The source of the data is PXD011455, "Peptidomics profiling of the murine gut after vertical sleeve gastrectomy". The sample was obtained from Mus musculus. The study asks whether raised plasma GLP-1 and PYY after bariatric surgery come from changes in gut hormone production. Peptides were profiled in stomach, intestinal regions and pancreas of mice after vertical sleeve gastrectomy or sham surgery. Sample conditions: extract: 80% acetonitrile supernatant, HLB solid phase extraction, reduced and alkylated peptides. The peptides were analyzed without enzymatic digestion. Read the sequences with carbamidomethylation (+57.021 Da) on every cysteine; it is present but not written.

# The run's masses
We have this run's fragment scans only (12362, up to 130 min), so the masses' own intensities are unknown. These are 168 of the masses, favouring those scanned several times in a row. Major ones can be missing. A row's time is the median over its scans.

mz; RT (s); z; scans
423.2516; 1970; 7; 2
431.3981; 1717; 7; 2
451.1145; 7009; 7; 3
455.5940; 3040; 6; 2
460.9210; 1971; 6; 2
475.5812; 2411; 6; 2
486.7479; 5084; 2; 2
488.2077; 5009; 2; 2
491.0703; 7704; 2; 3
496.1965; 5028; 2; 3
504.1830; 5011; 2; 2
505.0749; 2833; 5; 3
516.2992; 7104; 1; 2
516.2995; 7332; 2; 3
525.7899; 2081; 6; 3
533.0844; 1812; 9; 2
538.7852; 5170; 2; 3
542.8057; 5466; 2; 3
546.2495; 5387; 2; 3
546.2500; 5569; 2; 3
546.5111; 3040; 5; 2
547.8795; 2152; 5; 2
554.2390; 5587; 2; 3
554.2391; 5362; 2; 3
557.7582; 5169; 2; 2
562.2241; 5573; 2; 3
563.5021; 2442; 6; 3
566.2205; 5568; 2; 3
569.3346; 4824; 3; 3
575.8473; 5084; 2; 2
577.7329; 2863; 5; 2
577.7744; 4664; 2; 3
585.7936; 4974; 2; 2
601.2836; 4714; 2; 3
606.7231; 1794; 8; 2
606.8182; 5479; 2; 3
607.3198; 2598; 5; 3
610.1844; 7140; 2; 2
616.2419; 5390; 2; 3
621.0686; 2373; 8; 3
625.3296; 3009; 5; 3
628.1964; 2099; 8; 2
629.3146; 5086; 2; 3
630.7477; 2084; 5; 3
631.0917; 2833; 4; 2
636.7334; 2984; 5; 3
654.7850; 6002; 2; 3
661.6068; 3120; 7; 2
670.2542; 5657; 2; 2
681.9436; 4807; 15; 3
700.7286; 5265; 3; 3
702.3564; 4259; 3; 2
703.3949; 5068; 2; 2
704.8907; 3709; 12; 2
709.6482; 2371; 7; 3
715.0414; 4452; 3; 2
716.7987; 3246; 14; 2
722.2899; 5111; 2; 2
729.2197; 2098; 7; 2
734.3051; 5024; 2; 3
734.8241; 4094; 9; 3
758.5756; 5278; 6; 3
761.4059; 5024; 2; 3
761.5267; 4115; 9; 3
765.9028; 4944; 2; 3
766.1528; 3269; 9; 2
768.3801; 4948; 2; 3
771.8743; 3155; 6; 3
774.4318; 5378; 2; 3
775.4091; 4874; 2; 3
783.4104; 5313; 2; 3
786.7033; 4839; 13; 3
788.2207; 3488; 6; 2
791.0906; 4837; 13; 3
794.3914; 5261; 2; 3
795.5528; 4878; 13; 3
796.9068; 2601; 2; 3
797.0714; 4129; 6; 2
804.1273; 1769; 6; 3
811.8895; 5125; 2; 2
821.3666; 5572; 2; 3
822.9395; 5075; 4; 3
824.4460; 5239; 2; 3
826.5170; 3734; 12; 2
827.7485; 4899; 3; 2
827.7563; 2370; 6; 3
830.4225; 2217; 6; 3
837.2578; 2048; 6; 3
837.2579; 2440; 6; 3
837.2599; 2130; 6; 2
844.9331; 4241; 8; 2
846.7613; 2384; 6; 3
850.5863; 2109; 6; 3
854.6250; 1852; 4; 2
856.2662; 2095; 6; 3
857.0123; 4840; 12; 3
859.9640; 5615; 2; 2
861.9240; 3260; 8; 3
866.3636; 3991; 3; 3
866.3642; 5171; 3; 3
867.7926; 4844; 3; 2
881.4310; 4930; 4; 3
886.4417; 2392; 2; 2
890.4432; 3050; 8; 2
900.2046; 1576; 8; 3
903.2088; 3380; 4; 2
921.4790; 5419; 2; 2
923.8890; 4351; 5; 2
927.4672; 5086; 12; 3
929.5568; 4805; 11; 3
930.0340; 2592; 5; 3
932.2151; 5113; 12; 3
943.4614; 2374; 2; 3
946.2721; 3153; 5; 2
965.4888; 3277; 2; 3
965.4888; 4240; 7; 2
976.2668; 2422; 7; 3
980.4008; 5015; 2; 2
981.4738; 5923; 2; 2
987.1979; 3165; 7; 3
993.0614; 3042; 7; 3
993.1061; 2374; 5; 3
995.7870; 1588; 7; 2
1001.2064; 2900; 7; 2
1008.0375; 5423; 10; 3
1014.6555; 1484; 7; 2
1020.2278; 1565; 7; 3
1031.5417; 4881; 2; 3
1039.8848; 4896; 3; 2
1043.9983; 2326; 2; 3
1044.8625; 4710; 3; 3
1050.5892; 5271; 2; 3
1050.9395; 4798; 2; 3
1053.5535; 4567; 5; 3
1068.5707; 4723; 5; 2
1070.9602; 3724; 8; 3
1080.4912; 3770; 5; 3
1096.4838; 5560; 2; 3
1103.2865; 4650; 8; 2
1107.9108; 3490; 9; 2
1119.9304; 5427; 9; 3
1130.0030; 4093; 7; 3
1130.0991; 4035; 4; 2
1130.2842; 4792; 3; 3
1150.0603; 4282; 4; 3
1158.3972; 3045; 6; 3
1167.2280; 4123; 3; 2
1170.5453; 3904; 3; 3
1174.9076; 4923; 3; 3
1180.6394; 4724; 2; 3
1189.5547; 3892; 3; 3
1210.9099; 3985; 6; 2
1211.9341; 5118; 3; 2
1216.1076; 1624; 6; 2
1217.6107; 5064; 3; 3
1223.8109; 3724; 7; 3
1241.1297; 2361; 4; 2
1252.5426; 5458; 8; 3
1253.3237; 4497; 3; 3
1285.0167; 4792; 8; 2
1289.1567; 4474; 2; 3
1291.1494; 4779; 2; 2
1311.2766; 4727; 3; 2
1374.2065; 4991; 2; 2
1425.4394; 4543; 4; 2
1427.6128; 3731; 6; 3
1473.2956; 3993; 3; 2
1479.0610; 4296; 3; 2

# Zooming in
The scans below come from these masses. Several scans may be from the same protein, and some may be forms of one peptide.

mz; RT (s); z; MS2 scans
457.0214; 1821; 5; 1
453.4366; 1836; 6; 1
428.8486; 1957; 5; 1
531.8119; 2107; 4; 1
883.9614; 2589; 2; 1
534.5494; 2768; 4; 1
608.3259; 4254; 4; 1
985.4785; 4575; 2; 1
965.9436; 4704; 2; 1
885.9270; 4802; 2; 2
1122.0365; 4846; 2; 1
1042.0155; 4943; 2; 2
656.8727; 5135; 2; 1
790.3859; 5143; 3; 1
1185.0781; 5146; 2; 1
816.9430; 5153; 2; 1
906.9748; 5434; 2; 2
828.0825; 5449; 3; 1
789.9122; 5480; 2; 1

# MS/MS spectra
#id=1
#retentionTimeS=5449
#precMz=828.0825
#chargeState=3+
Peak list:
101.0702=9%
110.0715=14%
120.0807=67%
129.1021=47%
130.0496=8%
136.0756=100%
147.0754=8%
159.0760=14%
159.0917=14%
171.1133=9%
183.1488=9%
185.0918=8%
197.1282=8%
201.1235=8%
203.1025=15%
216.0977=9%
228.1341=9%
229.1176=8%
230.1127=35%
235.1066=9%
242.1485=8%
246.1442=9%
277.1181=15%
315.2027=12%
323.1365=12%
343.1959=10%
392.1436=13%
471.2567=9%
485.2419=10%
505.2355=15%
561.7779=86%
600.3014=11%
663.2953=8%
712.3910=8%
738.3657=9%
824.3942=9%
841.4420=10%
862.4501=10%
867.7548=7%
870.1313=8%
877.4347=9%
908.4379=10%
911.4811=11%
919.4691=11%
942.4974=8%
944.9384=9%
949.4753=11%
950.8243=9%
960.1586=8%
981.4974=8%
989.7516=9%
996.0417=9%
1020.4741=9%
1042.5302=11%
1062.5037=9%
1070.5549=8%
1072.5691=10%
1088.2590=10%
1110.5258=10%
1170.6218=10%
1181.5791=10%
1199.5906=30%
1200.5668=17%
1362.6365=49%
Putative IDs:
1) SAAIGALQEASEAYLVGLFEDTNL, probability 90%
From: Histone H3.3 (H3-3a, P84244) (or a close relative)
Fragment annotation: 136.0756 [Y immonium], 120.0807 [F immonium], 1362.6365 [b(14)], 230.1127 [b(3)], 1199.5906 [b(13)], 159.0760 [b(2)], 392.1436 [int FED], 315.2027 [a(4)], 1110.5258 [b(12)-H2O], 841.4420 [b(9)], 1181.5791 [b(13)-H2O], 908.4379 [y(8)], 343.1959 [b(4)], 471.2567 [b(6)], 246.1442 [y(2)], 228.1341 [y(2)-H2O], 101.0702 [Q immonium], 229.1176 [y(2)-NH3], 981.4974 [b(11)-H2O], 242.1485 [int AIG], 712.3910 [b(8)]

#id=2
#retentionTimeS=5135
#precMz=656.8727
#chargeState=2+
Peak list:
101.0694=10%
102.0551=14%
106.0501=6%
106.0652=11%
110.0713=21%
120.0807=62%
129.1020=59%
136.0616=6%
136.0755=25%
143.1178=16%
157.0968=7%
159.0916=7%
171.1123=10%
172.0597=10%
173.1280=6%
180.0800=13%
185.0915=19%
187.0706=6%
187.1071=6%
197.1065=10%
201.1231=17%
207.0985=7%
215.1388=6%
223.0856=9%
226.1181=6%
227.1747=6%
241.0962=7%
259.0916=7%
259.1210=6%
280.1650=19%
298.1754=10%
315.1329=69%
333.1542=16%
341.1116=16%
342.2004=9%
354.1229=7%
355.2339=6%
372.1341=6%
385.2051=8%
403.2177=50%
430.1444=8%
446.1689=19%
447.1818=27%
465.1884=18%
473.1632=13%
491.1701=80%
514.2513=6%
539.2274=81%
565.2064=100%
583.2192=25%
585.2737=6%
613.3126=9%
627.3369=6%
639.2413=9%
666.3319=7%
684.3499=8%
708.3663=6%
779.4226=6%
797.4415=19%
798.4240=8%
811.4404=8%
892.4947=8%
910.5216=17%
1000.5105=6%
Putative IDs:
1) AVGDLLDLIPSLS, probability 90%
From: Phospholipase B-like 1 (Plbd1, Q8VCI0)
Fragment annotation: 403.2177 [y(4)], 797.4415 [b(8)], 201.1231 [y(2)-H2O], 910.5216 [b(9)], 143.1178 [a(2)], 171.1123 [b(2)], 385.2051 [y(4)-H2O], 684.3499 [b(7)], 779.4226 [b(8)-H2O], 106.0501 [y(1)]

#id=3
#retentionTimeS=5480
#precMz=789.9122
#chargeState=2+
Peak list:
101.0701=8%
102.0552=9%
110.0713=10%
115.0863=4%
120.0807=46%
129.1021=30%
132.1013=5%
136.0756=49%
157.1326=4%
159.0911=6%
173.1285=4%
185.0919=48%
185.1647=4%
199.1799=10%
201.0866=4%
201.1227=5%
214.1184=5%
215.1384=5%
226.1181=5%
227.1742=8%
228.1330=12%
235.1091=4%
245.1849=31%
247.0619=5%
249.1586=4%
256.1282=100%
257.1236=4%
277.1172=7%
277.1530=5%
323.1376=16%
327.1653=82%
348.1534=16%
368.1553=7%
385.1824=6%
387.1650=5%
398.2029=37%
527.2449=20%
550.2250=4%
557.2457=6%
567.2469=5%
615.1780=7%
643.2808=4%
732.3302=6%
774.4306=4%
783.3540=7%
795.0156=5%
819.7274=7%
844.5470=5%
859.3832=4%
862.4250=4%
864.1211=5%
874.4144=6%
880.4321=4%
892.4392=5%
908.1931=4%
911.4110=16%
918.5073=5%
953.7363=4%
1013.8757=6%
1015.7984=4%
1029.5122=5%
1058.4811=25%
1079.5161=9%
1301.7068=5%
Putative IDs:
1) (ac)-AAAAAEQQQFYLLL, probability 99%
From: Importin-5 (Ipo5, Q8BKC5)
Fragment annotation: 256.1282 [b(3)], 327.1653 [b(4)], 136.0756 [Y immonium], 185.0919 [b(2)], 120.0807 [F immonium], 398.2029 [b(5)], 245.1849 [y(2)], 1058.4811 [b(10)], 527.2449 [b(6)], 911.4110 [b(9)], 228.1330 [a(3)], 102.0552 [E immonium], 227.1742 [y(2)-H2O], 101.0701 [Q immonium], 783.3540 [b(8)], 385.1824 [int QQQ], 132.1013 [y(1)], 214.1184 [int AAA], 277.1530 [int YL], 257.1236 [int QQ], 201.0866 [int AE], 249.1586 [int YL-CO]

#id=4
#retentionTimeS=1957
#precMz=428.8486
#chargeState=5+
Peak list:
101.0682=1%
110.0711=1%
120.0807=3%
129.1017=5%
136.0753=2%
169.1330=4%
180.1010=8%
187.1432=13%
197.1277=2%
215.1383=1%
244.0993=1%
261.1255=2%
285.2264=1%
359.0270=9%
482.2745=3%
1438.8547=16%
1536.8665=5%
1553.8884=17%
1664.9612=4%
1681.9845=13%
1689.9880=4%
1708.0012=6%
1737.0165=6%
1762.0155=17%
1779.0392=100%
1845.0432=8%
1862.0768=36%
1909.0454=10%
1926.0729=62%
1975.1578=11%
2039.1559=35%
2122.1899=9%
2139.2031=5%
Putative IDs:
1) TIM(ox)PKDIQLARRIRGERA, probability 90%
From: Histone H3.3 (H3-3a, P84244) (or a close relative)
Fragment annotation: 1779.0392 [y(15)], 1926.0729 [y(16)], 1862.0768 [y(16)-CH4SO], 2039.1559 [y(17)], 1553.8884 [y(13)], 1762.0155 [y(15)-NH3], 1438.8547 [y(12)], 1681.9845 [y(14)], 187.1432 [a(2)], 1975.1578 [y(17)-CH4SO], 1909.0454 [y(16)-NH3], 1536.8665 [y(13)-NH3], 1664.9612 [y(14)-NH3], 197.1277 [b(2)-H2O], 261.1255 [int IM(ox)], 215.1383 [b(2)]

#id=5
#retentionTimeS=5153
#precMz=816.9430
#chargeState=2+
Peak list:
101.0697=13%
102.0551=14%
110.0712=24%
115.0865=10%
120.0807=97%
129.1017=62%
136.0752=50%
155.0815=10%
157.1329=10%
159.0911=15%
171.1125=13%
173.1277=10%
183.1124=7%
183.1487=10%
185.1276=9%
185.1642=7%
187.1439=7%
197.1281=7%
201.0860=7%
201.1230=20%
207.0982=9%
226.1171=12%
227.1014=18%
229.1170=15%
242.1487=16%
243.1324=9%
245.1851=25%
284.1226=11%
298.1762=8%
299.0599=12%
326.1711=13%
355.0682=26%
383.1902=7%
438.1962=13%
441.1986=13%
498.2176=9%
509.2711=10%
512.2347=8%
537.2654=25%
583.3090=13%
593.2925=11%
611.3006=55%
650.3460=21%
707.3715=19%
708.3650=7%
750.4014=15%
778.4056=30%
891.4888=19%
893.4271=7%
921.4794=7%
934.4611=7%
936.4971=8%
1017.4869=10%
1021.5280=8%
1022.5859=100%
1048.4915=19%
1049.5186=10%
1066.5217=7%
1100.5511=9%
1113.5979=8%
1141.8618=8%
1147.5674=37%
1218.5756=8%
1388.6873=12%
Putative IDs:
1) DLGPEVPPENVLGALL, probability 99%
From: ProSAAS (Pcsk1n, Q9QXV0)
Fragment annotation: 1022.5859 [y(10)], 611.3006 [b(6)], 1147.5674 [b(11)], 537.2654 [int PPENV], 245.1851 [y(2)], 650.3460 [int PPENVL], 201.1230 [a(2)], 1048.4915 [b(10)], 242.1487 [int LGA], 229.1170 [b(2)], 102.0551 [E immonium], 583.3090 [a(6)], 326.1711 [int PEV], 438.1962 [int PPEN], 1388.6873 [b(14)], 284.1226 [int GPE], 593.2925 [b(6)-H2O], 512.2347 [b(5)], 383.1902 [b(4)], 934.4611 [b(9)], 708.3650 [b(7)]

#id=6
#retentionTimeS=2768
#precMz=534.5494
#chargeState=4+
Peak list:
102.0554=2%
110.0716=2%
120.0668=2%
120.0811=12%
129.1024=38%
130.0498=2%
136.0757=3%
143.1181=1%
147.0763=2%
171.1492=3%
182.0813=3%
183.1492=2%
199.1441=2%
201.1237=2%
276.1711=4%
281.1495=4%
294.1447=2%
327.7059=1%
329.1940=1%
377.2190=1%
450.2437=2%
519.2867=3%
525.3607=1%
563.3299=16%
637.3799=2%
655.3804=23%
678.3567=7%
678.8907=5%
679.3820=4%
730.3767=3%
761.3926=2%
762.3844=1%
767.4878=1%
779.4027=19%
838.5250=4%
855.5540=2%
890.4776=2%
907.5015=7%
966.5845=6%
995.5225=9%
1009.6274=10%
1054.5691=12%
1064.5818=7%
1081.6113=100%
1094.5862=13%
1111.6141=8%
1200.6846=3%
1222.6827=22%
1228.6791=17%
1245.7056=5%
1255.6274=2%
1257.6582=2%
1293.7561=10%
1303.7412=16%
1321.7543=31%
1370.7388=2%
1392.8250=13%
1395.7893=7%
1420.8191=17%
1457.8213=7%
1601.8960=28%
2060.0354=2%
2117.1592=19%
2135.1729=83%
Putative IDs:
1) RLVREIAQDFKTDLRFQ, probability 99%
From: Histone H3.3 (H3-3a, P84244) (or a close relative)
Fragment annotation: 1081.6113 [b(9)], 2135.1729 [parent], 779.4027 [y(6)], 1228.6791 [b(10)], 563.3299 [y(4)], 120.0811 [F immonium], 1054.5691 [y(8)], 907.5015 [y(7)], 1457.8213 [b(12)], 678.3567 [y(5)], 1064.5818 [b(9)-NH3], 966.5845 [b(8)], 678.8907 [b(11)(2+)], 838.5250 [b(7)], 1200.6846 [a(10)], 102.0554 [E immonium], 147.0763 [y(1)], 761.3926 [y(6)-H2O], 450.2437 [y(3)], 637.3799 [b(5)-NH3], 890.4776 [y(7)-NH3], 130.0498 [y(1)-NH3], 294.1447 [y(2)], 767.4878 [b(6)], 525.3607 [b(4)], 762.3844 [y(6)-NH3], 327.7059 [b(5)(2+)], 377.2190 [int FKT]

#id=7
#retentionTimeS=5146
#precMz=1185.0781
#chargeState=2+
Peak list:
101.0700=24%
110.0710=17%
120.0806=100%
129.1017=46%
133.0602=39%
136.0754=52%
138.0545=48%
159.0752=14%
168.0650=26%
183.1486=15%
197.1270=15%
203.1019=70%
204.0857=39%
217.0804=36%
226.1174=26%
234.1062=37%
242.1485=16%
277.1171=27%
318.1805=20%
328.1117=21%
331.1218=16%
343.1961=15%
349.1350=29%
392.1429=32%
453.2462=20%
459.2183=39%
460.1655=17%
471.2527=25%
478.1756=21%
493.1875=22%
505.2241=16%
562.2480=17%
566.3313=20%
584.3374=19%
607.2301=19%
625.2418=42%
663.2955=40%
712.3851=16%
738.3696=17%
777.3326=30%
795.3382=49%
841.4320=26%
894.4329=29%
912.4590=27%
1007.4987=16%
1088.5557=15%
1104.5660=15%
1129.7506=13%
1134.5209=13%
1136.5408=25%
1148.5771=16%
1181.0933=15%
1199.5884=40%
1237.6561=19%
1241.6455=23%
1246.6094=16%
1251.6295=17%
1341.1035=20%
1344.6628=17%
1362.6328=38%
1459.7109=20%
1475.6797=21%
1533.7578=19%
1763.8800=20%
Compared with scan 1, this peptide measures about 113.08 Da lighter. The peaks in common include that scan's b(2), b(4), b(6), b(8), b(9), b(13) and b(14). Shifted by that mass: scan 1's y(2) to 133.0602 (y(1) here), y(8) to 795.3382 (y(7) here).
Putative IDs:
1) SAAIGALQEASEAYLVGLFEDTN, probability 99%
From: Histone H3.3 (H3-3a, P84244) (or a close relative)
Fragment annotation: 120.0806 [F immonium], 136.0754 [Y immonium], 795.3382 [y(7)], 625.2418 [y(5)], 1199.5884 [b(13)], 133.0602 [y(1)], 1362.6328 [b(14)], 234.1062 [y(2)], 217.0804 [y(2)-NH3], 392.1429 [int FED], 777.3326 [y(7)-H2O], 349.1350 [y(3)], 912.4590 [b(10)], 277.1171 [int FE], 841.4320 [b(9)], 471.2527 [b(6)], 101.0700 [Q immonium], 493.1875 [int FEDT], 478.1756 [y(4)], 318.1805 [int GLF], 566.3313 [b(7)-H2O], 453.2462 [b(6)-H2O], 584.3374 [b(7)], 607.2301 [y(5)-H2O], 460.1655 [y(4)-H2O], 331.1218 [y(3)-H2O], 1007.4987 [y(9)], 242.1485 [int LQ], 505.2241 [int LFED], 712.3851 [b(8)], 343.1961 [b(4)], 159.0752 [b(2)]

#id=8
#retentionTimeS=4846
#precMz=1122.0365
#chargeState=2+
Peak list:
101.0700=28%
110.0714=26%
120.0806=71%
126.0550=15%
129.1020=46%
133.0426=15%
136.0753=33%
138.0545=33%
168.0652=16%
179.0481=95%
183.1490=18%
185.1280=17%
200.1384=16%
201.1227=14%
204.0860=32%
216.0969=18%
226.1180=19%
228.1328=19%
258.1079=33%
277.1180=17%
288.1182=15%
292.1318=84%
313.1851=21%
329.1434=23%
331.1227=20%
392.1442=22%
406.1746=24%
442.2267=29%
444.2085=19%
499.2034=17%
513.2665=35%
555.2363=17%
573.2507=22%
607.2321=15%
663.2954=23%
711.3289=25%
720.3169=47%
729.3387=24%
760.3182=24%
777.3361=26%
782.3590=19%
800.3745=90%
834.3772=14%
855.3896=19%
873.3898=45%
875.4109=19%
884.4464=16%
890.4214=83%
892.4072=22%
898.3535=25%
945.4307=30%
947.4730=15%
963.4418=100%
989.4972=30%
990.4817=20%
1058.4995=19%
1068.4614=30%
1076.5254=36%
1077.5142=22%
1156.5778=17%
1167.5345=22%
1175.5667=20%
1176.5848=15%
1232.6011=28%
Putative IDs:
1) ALQEASEAYLVGLFEDTNLC, probability 99%
From: Histone H3.3 (H3-3a, P84244) (or a close relative)
Fragment annotation: 963.4418 [b(9)], 179.0481 [y(1)], 800.3745 [b(8)], 292.1318 [y(2)], 120.0806 [F immonium], 1076.5254 [b(10)], 513.2665 [b(5)], 136.0753 [Y immonium], 258.1079 [int QE], 1068.4614 [y(9)], 945.4307 [b(9)-H2O], 442.2267 [b(4)], 101.0700 [Q immonium], 1232.6011 [b(12)], 898.3535 [y(7)], 711.3289 [b(7)-H2O], 406.1746 [y(3)], 729.3387 [b(7)], 329.1434 [int QEA], 392.1442 [int FED], 1167.5345 [y(10)], 313.1851 [b(3)], 331.1227 [int DTN], 782.3590 [b(8)-H2O], 228.1328 [int NL], 444.2085 [int DTNL], 1058.4995 [b(10)-H2O], 216.0969 [int TN], 277.1180 [int FE], 185.1280 [b(2)], 200.1384 [int NL-CO], 288.1182 [int EAS], 133.0426 [C(cam) immonium]

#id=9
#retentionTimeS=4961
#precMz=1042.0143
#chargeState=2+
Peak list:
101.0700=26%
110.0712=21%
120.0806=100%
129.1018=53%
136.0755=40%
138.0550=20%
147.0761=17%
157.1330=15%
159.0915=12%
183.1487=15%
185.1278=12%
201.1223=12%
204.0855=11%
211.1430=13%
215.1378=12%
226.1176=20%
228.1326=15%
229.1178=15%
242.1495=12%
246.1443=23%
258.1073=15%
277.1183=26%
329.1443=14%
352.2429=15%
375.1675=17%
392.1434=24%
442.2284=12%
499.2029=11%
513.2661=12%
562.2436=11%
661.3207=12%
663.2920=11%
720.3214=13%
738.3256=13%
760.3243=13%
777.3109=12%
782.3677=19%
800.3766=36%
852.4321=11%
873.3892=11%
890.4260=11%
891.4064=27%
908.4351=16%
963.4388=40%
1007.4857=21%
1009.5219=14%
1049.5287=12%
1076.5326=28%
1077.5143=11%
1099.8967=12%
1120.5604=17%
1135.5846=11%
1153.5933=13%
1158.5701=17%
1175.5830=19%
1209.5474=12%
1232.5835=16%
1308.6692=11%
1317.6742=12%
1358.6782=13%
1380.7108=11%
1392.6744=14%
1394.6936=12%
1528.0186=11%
Relative to scan 8, the neutral mass is about 160.04 Da lighter. The peaks in common include that scan's b(2), b(4), b(5), b(8), b(9) and b(10). Moved by the same mass: scan 8's y(7) to 738.3256 (y(6) here), y(9) to 908.4351 (y(8) here).
Putative IDs:
1) ALQEASEAYLVGLFEDTNL, probability 99%
From: Histone H3.3 (H3-3a, P84244) (or a close relative)
Fragment annotation: 120.0806 [F immonium], 963.4388 [b(9)], 136.0755 [Y immonium], 800.3766 [b(8)], 1076.5326 [b(10)], 891.4064 [y(8)-NH3], 101.0700 [Q immonium], 277.1183 [int FE], 392.1434 [int FED], 246.1443 [y(2)], 782.3677 [b(8)-H2O], 1175.5830 [b(11)], 1158.5701 [b(11)-NH3], 908.4351 [y(8)], 228.1326 [y(2)-H2O], 258.1073 [int QE], 157.1330 [a(2)], 229.1178 [y(2)-NH3], 329.1443 [int QEA], 720.3214 [y(6)-H2O], 738.3256 [y(6)], 185.1278 [b(2)], 242.1495 [int LQ], 442.2284 [b(4)], 513.2661 [b(5)], 890.4260 [y(8)-H2O]

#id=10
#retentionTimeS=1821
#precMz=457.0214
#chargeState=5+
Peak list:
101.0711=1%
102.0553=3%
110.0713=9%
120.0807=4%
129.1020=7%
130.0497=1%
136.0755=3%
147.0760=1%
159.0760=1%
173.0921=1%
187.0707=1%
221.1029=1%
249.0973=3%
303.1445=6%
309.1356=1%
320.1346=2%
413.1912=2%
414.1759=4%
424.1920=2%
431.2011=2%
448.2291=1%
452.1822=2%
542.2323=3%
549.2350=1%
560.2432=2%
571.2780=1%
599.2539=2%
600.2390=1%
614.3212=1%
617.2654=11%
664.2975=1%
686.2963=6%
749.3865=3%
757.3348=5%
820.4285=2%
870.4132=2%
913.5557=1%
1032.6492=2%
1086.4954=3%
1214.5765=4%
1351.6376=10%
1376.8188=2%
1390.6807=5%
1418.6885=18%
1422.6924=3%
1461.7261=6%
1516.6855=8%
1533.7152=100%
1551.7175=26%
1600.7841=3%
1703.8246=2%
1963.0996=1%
Putative IDs:
1) EAHKSEIAHRYNDLGEQHF, probability 90%
From: Albumin (Alb, P07724)
Fragment annotation: 1533.7152 [b(13)-H2O], 1551.7175 [b(13)], 1418.6885 [b(12)-H2O], 617.2654 [y(5)], 110.0713 [H immonium], 303.1445 [y(2)], 120.0807 [F immonium], 414.1759 [y(3)-NH3], 102.0553 [a(1)], 136.0755 [Y immonium], 542.2323 [y(4)-H2O], 599.2539 [y(5)-H2O], 1703.8246 [b(15)-H2O], 413.1912 [y(3)-H2O], 320.1346 [b(3)-H2O], 431.2011 [y(3)], 560.2432 [y(4)], 187.0707 [int GE], 309.1356 [y(5)(2+)], 173.0921 [a(2)], 101.0711 [Q immonium], 600.2390 [y(5)-NH3], 664.2975 [b(6)-H2O], 159.0760 [int GE-CO], 549.2350 [int RYND], 448.2291 [b(4)-H2O]

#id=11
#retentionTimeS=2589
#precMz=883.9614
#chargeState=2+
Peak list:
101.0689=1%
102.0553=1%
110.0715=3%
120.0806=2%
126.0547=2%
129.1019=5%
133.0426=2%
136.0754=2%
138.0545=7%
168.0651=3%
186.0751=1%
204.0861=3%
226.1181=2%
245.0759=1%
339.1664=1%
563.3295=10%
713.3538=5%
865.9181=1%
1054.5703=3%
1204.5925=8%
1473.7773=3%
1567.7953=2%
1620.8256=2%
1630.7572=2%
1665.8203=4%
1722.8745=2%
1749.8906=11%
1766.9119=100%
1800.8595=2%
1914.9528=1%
Relative to scan 6, this peptide measures about 368.26 Da lighter. Shared peaks include that scan's y(4) and y(8). Moved by the same mass: that scan's b(9) to 713.3538 (b(6) here).
Putative IDs:
1) REIAQDFKTDLRFQ, probability 90%
From: Histone H3.3 (H3-3a, P84244) (or a close relative)
Fragment annotation: 1766.9119 [parent], 563.3295 [y(4)], 1204.5925 [b(10)], 713.3538 [b(6)], 1054.5703 [y(8)], 1473.7773 [b(12)], 120.0806 [F immonium], 1620.8256 [b(13)], 102.0553 [E immonium]

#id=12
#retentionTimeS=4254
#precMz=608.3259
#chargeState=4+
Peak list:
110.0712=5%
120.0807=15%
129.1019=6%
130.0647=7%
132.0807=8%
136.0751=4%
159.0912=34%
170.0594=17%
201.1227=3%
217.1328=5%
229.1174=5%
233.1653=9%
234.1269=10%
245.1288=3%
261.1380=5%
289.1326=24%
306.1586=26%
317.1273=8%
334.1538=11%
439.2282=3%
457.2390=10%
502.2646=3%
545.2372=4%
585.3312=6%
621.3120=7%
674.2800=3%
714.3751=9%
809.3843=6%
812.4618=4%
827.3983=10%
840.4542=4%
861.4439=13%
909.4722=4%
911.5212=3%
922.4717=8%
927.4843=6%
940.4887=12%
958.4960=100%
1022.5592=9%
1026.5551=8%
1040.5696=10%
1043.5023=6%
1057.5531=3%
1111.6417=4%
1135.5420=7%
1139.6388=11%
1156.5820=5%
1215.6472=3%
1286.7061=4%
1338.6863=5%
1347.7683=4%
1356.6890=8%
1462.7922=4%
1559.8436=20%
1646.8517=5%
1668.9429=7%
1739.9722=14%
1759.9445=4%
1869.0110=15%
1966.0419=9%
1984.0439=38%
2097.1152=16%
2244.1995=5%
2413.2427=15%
Putative IDs:
1) WFLDEAAARLLSVPFEKHSTL, probability 99%
From: 6-phosphogluconolactonase (Pgls, Q9CQ60)
Fragment annotation: 958.4960 [y(8)], 1984.0439 [y(18)], 159.0912 [W immonium], 306.1586 [a(2)], 2097.1152 [y(19)], 1869.0110 [y(17)], 120.0807 [F immonium], 1739.9722 [y(16)], 861.4439 [y(7)], 940.4887 [y(8)-H2O], 334.1538 [b(2)], 457.2390 [y(4)], 714.3751 [y(6)], 1966.0419 [y(18)-H2O], 1356.6890 [b(12)-NH3], 1668.9429 [y(15)], 585.3312 [y(5)], 1043.5023 [b(9)-NH3], 229.1174 [int LD], 217.1328 [int PF-CO], 2244.1995 [y(20)], 1156.5820 [b(10)-NH3], 110.0712 [H immonium], 201.1227 [int LS], 502.2646 [int PFEK], 1057.5531 [y(9)], 245.1288 [int PF], 1215.6472 [parent(2+)], 439.2282 [y(4)-H2O]

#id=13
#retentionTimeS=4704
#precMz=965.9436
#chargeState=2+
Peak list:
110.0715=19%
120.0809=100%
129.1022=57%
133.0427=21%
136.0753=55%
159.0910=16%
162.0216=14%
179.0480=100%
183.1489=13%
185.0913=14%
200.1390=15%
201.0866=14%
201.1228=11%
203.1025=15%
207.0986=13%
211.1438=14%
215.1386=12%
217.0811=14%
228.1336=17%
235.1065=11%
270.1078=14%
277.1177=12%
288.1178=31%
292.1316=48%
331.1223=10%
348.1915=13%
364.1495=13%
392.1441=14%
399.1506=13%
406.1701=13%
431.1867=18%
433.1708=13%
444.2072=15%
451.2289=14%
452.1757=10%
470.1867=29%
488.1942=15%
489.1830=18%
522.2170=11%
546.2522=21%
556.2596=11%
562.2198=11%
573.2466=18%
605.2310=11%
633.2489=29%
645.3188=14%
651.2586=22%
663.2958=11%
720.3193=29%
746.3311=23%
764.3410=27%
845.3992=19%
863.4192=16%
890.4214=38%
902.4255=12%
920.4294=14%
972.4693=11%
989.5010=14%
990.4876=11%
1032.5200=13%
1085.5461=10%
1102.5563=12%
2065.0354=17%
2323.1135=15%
Compared with scan 8, this peptide measures about 312.19 Da lighter. The peaks in common include that scan's y(1), y(2) and y(3). Moved by the same mass: scan 8's b(5) to 201.0866 (b(2) here), b(8) to 488.1942 (b(5) here), b(9) to 651.2586 (b(6) here), b(10) to 764.3410 (b(7) here), b(12) to 920.4294 (b(9) here).
Putative IDs:
1) EASEAYLVGLFEDTNLC, probability 99%
From: Histone H3.3 (H3-3a, P84244) (or a close relative)
Fragment annotation: 120.0809 [F immonium], 179.0480 [y(1)], 136.0753 [Y immonium], 292.1316 [y(2)], 288.1178 [b(3)], 470.1867 [b(5)-H2O], 633.2489 [b(6)-H2O], 764.3410 [b(7)], 746.3311 [b(7)-H2O], 651.2586 [b(6)], 133.0427 [C(cam) immonium], 845.3992 [b(8)-H2O], 228.1336 [int NL], 863.4192 [b(8)], 488.1942 [b(5)], 200.1390 [int NL-CO], 444.2072 [int DTNL], 920.4294 [b(9)], 270.1078 [b(3)-H2O], 392.1441 [int FED], 217.0811 [int SE], 201.0866 [b(2)], 406.1701 [y(3)], 364.1495 [int EAY], 399.1506 [b(4)-H2O], 348.1915 [int AYL], 902.4255 [b(9)-H2O], 277.1177 [int FE], 235.1065 [int AY], 331.1223 [int DTN]

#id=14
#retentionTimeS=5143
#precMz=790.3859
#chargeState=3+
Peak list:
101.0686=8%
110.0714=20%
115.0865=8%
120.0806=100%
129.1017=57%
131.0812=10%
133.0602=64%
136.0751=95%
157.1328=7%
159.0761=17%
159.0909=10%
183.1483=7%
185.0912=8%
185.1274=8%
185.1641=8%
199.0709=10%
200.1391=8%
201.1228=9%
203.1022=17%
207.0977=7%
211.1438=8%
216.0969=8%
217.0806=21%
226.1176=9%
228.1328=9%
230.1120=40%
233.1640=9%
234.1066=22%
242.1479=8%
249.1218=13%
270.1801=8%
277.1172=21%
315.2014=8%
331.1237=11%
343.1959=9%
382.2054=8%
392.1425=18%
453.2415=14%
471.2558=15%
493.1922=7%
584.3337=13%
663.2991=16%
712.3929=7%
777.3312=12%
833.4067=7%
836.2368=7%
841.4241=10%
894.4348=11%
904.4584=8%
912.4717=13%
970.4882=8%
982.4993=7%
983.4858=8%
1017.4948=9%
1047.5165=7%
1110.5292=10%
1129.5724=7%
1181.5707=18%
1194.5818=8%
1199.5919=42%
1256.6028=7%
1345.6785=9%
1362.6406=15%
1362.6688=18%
Same neutral mass as scan 7, in a different charge state and at about the same time. Shared peaks include scan 7's b(7), b(8), b(9), b(10), b(13), b(14), y(1) and y(2).
Putative IDs:
1) SAAIGALQEASEAYLVGLFEDTN, probability 99%
From: Histone H3.3 (H3-3a, P84244) (or a close relative)
Fragment annotation: 120.0806 [F immonium], 136.0751 [Y immonium], 133.0602 [y(1)], 1199.5919 [b(13)], 230.1120 [b(3)], 234.1066 [y(2)], 217.0806 [y(2)-NH3], 277.1172 [int FE], 392.1425 [int FED], 1181.5707 [b(13)-H2O], 159.0761 [b(2)], 1362.6406 [b(14)], 471.2558 [b(6)], 453.2415 [b(6)-H2O], 912.4717 [b(10)], 249.1218 [int FE-CO], 584.3337 [b(7)], 777.3312 [y(7)-H2O], 331.1237 [y(3)-H2O], 131.0812 [a(2)], 841.4241 [b(9)], 1110.5292 [b(12)-H2O], 343.1959 [b(4)], 315.2014 [a(4)], 216.0969 [y(2)-H2O], 185.1274 [int AI], 382.2054 [b(5)-H2O], 270.1801 [int LVG], 242.1479 [int LQ], 157.1328 [int AI-CO], 712.3929 [b(8)], 493.1922 [int FEDT]

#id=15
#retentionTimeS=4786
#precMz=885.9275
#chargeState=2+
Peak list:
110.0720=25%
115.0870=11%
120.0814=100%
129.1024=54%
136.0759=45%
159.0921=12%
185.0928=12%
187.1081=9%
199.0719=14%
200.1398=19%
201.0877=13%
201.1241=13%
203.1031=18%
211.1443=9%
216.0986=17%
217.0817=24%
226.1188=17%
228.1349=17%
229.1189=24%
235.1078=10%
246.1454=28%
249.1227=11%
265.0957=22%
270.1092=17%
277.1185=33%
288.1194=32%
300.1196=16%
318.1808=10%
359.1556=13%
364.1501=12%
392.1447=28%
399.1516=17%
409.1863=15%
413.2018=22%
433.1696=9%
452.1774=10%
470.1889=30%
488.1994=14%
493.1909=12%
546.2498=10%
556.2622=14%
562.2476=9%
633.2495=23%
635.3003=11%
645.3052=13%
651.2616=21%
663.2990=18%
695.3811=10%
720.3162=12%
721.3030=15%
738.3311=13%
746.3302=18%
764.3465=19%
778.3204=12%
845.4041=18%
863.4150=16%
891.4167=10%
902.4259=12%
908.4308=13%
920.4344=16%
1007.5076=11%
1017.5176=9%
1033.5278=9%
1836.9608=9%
Compared with scan 13, the neutral mass is about 160.03 Da lighter. Recurring here: scan 13's b(2), b(3), b(5), b(6), b(7), b(8) and b(9). Shifted by that mass: that scan's y(3) to 246.1454 (y(2) here).
Putative IDs:
1) EASEAYLVGLFEDTNL, probability 99%
From: Histone H3.3 (H3-3a, P84244) (or a close relative)
Fragment annotation: 120.0814 [F immonium], 136.0759 [Y immonium], 277.1185 [int FE], 288.1194 [b(3)], 470.1889 [b(5)-H2O], 392.1447 [int FED], 246.1454 [y(2)], 217.0817 [int SE], 229.1189 [y(2)-NH3], 633.2495 [b(6)-H2O], 651.2616 [b(6)], 764.3465 [b(7)], 746.3302 [b(7)-H2O], 845.4041 [b(8)-H2O], 228.1349 [y(2)-H2O], 399.1516 [b(4)-H2O], 270.1092 [b(3)-H2O], 216.0986 [int TN], 920.4344 [b(9)], 863.4150 [b(8)], 721.3030 [y(6)-NH3], 199.0719 [int SE-H2O], 488.1994 [b(5)], 908.4308 [y(8)], 359.1556 [int ASEA], 738.3311 [y(6)], 201.0877 [b(2)], 493.1909 [int FEDT], 364.1501 [int EAY], 720.3162 [y(6)-H2O], 902.4259 [b(9)-H2O], 249.1227 [int FE-CO], 1007.5076 [y(9)], 318.1808 [int GLF], 891.4167 [y(8)-NH3], 235.1078 [int AY], 1033.5278 [b(10)]

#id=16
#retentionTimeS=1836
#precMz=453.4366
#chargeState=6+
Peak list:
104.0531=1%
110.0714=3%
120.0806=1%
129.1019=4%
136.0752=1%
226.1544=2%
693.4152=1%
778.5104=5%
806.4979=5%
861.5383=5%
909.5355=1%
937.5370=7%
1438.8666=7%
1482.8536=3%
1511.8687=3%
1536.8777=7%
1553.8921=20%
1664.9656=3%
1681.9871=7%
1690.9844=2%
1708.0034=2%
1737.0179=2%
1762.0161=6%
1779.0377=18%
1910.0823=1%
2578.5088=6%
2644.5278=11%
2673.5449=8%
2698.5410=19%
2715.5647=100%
Compared with scan 4, this peptide measures about 575.37 Da heavier. The peaks in common include that scan's y(12), y(13), y(14) and y(15).
Putative IDs:
1) HAKRVTIMPKDIQLARRIRGERA, probability 90%
From: Histone H3.3 (H3-3a, P84244) (or a close relative)
Fragment annotation: 2715.5647 [parent], 1553.8921 [y(13)], 1779.0377 [y(15)], 1438.8666 [y(12)], 1536.8777 [y(13)-NH3], 937.5370 [b(8)], 1681.9871 [y(14)], 2578.5088 [y(22)], 1762.0161 [y(15)-NH3], 806.4979 [b(7)], 110.0714 [H immonium], 1664.9656 [y(14)-NH3], 104.0531 [M immonium], 693.4152 [b(6)], 1910.0823 [y(16)]

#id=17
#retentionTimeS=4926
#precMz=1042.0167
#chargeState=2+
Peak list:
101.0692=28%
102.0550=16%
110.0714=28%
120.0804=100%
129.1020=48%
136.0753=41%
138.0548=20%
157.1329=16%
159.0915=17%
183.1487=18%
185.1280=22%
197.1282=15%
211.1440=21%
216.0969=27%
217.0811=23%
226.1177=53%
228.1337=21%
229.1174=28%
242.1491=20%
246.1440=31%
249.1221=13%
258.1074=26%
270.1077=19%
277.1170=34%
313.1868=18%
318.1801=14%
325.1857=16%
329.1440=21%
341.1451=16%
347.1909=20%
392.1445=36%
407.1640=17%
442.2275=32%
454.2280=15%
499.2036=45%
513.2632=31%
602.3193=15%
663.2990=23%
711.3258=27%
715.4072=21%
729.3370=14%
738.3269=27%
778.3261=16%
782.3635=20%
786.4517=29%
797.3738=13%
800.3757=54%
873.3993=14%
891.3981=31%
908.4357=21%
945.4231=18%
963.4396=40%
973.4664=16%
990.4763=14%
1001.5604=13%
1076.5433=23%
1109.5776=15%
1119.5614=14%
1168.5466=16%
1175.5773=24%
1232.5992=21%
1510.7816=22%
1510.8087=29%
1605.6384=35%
The same precursor as scan 9. Shared peaks include scan 9's b(4), b(5), b(8), b(9), b(11), y(2), y(6) and y(8).
Putative IDs:
1) ALQEASEAYLVGLFEDTNL, probability 99%
From: Histone H3.3 (H3-3a, P84244) (or a close relative)
Fragment annotation: 120.0804 [F immonium], 800.3757 [b(8)], 136.0753 [Y immonium], 963.4396 [b(9)], 392.1445 [int FED], 277.1170 [int FE], 442.2275 [b(4)], 891.3981 [y(8)-NH3], 246.1440 [y(2)], 513.2632 [b(5)], 101.0692 [Q immonium], 229.1174 [y(2)-NH3], 738.3269 [y(6)], 711.3258 [b(7)-H2O], 216.0969 [int TN], 258.1074 [int QE], 1175.5773 [b(11)], 217.0811 [int SE], 185.1280 [b(2)], 228.1337 [y(2)-H2O], 908.4357 [y(8)], 1232.5992 [b(12)], 329.1440 [int QEA], 782.3635 [b(8)-H2O], 347.1909 [y(3)], 242.1491 [int LQ], 945.4231 [b(9)-H2O], 313.1868 [b(3)], 102.0550 [E immonium], 157.1329 [a(2)], 990.4763 [y(9)-NH3], 729.3370 [b(7)], 318.1801 [int GLF], 249.1221 [int FE-CO]

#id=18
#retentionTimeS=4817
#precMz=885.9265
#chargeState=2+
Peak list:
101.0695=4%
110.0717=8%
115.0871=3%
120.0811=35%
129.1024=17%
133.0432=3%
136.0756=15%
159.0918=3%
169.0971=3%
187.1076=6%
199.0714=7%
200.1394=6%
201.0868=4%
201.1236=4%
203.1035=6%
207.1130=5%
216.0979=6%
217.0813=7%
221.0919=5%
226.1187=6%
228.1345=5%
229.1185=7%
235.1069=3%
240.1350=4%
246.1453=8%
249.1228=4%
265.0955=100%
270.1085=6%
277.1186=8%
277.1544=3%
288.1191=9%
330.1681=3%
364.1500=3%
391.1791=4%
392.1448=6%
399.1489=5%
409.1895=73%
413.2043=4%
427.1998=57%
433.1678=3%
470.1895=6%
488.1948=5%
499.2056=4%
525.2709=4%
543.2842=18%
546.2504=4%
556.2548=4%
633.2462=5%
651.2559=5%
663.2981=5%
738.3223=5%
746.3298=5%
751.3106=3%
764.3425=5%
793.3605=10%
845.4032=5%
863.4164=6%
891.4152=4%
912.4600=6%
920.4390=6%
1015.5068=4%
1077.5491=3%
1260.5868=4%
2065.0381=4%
Same precursor as scan 15. Shared peaks include scan 15's b(3), b(5), b(6), b(7), b(8), b(9), y(2) and y(6).
Putative IDs:
1) EASEAYLVGLFEDTNL, probability 99%
From: Histone H3.3 (H3-3a, P84244) (or a close relative)
Fragment annotation: 120.0811 [F immonium], 136.0756 [Y immonium], 288.1191 [b(3)], 246.1453 [y(2)], 229.1185 [y(2)-NH3], 392.1448 [int FED], 270.1085 [b(3)-H2O], 863.4164 [b(8)], 470.1895 [b(5)-H2O], 920.4390 [b(9)], 228.1345 [y(2)-H2O], 633.2462 [b(6)-H2O], 738.3223 [y(6)], 651.2559 [b(6)], 399.1489 [b(4)-H2O], 845.4032 [b(8)-H2O], 746.3298 [b(7)-H2O], 764.3425 [b(7)], 488.1948 [b(5)], 891.4152 [y(8)-NH3], 201.0868 [b(2)], 1015.5068 [b(10)-H2O], 330.1681 [y(3)-NH3], 364.1500 [int EAY]

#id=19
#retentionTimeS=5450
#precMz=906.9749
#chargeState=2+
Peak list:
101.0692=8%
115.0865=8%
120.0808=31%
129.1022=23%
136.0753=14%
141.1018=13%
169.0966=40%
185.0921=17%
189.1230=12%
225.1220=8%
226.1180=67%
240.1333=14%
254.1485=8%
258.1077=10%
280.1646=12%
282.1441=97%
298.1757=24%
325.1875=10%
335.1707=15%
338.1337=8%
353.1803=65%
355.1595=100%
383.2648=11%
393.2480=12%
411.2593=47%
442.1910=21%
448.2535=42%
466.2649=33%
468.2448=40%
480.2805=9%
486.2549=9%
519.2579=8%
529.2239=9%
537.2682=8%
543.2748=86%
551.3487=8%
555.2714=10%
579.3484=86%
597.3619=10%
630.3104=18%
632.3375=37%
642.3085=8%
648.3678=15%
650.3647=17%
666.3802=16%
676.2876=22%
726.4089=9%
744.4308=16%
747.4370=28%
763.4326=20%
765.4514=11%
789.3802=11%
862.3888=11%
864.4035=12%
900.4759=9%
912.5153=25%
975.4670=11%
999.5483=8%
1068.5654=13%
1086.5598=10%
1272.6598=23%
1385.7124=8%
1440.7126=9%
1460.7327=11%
Putative IDs:
1) (ac)-AAPAPSLISVFSSPQELG, probability 99%
From: 6-phosphogluconolactonase (Pgls, Q9CQ60)
Fragment annotation: 355.1595 [int PQE], 282.1441 [b(3)], 543.2748 [y(5)], 579.3484 [int PAPSLI], 353.1803 [b(4)], 411.2593 [int PSLI], 468.2448 [int PQEL], 632.3375 [b(7)-H2O], 466.2649 [int PAPSL], 120.0808 [F immonium], 298.1757 [int PSL], 442.1910 [int SPQE], 763.4326 [b(8)], 630.3104 [y(6)], 185.0921 [b(2)], 335.1707 [b(4)-H2O], 240.1333 [int APA], 189.1230 [y(2)], 864.4035 [y(8)], 280.1646 [int PSL-H2O], 597.3619 [int PSLISV], 325.1875 [a(4)], 101.0692 [Q immonium], 537.2682 [b(6)], 254.1485 [a(3)], 519.2579 [b(6)-H2O]

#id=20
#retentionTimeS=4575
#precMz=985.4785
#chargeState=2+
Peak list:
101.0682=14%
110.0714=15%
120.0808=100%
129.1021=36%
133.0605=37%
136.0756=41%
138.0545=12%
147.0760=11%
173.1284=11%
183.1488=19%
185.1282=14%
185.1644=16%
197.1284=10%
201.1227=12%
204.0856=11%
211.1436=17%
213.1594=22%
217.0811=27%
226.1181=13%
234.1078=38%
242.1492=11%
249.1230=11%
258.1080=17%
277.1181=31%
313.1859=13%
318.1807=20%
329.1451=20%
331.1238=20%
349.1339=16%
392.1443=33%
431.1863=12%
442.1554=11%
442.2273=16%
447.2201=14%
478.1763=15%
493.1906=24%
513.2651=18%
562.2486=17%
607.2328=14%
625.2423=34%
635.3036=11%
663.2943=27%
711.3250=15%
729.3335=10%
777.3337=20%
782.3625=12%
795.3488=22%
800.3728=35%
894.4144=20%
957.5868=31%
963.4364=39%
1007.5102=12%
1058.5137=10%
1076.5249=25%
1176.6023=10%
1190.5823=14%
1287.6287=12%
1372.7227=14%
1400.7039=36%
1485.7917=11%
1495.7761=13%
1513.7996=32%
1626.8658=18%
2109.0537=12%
Against scan 9, the neutral mass is about 113.07 Da lighter. The peaks in common include scan 9's b(2), b(4), b(5), b(8), b(9) and b(10). Moved by the same mass: scan 9's y(6) to 625.2423 (y(5) here), y(8) to 795.3488 (y(7) here).
Putative IDs:
1) ALQEASEAYLVGLFEDTN, probability 99%
From: Histone H3.3 (H3-3a, P84244) (or a close relative)
Fragment annotation: 120.0808 [F immonium], 136.0756 [Y immonium], 963.4364 [b(9)], 234.1078 [y(2)], 133.0605 [y(1)], 800.3728 [b(8)], 625.2423 [y(5)], 392.1443 [int FED], 277.1181 [int FE], 217.0811 [y(2)-NH3], 1076.5249 [b(10)], 493.1906 [int FEDT], 213.1594 [int LV], 795.3488 [y(7)], 777.3337 [y(7)-H2O], 318.1807 [int GLF], 894.4144 [y(8)], 331.1238 [y(3)-H2O], 329.1451 [int QEA], 513.2651 [b(5)], 258.1080 [int QE], 185.1644 [int LV-CO], 349.1339 [y(3)], 442.2273 [b(4)], 478.1763 [y(4)], 711.3250 [b(7)-H2O], 447.2201 [int GLFE], 185.1282 [b(2)], 607.2328 [y(5)-H2O], 313.1859 [b(3)], 1007.5102 [y(9)], 782.3625 [b(8)-H2O], 249.1230 [int FE-CO], 242.1492 [int LQ], 1058.5137 [b(10)-H2O], 729.3335 [b(7)]

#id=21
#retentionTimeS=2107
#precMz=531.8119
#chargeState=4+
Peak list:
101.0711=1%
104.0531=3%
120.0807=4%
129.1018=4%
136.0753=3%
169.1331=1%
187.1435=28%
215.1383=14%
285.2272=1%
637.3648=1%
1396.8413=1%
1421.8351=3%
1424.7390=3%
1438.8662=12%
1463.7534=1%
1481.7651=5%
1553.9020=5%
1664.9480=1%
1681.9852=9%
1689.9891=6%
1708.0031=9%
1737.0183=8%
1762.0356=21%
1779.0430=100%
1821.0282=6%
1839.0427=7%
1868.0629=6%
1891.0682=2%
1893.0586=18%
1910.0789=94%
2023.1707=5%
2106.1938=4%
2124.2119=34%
Relative to scan 4, this peptide measures about 15.99 Da lighter. Shared peaks include scan 4's b(2), y(12), y(13), y(14) and y(15). Shifted by that mass: that scan's y(16) to 1910.0789, y(17) to 2023.1707.
Putative IDs:
1) TIMPKDIQLARRIRGERA, probability 90%
From: Histone H3.3 (H3-3a, P84244) (or a close relative)
Fragment annotation: 1779.0430 [y(15)], 1910.0789 [y(16)], 2124.2119 [parent], 187.1435 [a(2)], 1893.0586 [y(16)-NH3], 215.1383 [b(2)], 1438.8662 [y(12)], 1681.9852 [y(14)], 2023.1707 [y(17)], 1553.9020 [y(13)], 104.0531 [M immonium], 1421.8351 [y(12)-NH3], 101.0711 [Q immonium], 1664.9480 [y(14)-NH3], 637.3648 [y(16)(3+)]

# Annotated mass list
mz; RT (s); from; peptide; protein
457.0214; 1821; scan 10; EAHKSEIAHRYNDLGEQHF; Alb
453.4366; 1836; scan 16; HAKRVTIMPKDIQLARRIRGERA; H3-3a (or a close relative)
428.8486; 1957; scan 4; TIM(ox)PKDIQLARRIRGERA; H3-3a (or a close relative)
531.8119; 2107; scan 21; TIMPKDIQLARRIRGERA; H3-3a (or a close relative)
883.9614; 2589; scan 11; REIAQDFKTDLRFQ; H3-3a (or a close relative)
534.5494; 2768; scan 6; RLVREIAQDFKTDLRFQ; H3-3a (or a close relative)
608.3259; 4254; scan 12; WFLDEAAARLLSVPFEKHSTL; Pgls
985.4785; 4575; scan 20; ALQEASEAYLVGLFEDTN; H3-3a (or a close relative)
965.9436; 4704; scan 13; EASEAYLVGLFEDTNLC; H3-3a (or a close relative)
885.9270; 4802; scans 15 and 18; EASEAYLVGLFEDTNL; H3-3a (or a close relative)
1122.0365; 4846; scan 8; ALQEASEAYLVGLFEDTNLC; H3-3a (or a close relative)
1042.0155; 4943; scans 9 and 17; ALQEASEAYLVGLFEDTNL; H3-3a (or a close relative)
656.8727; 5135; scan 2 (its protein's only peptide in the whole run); AVGDLLDLIPSLS; Plbd1 (rests on one peptide)
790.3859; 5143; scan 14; SAAIGALQEASEAYLVGLFEDTN; H3-3a (or a close relative)
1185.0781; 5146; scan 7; SAAIGALQEASEAYLVGLFEDTN; H3-3a (or a close relative)
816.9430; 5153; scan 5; DLGPEVPPENVLGALL; Pcsk1n
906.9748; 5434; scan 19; (ac)-AAPAPSLISVFSSPQELG; Pgls
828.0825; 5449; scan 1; SAAIGALQEASEAYLVGLFEDTNL; H3-3a (or a close relative)
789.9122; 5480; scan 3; (ac)-AAAAAEQQQFYLLL; Ipo5

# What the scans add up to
- Scans 1, 4, 6, 7, 8, 9, 11, 13, 14, 15, 16, 17, 18, 20 and 21: 11 peptides of Histone H3.3 (H3-3a, P84244). These scans cover residues 70-111 and 114-136 of its 136 residues. Each could also come from a close relative.
- Scans 12 and 19: 2 peptides of 6-phosphogluconolactonase (Pgls, Q9CQ60). These scans cover residues 2-19 and 237-257 of its 257 residues.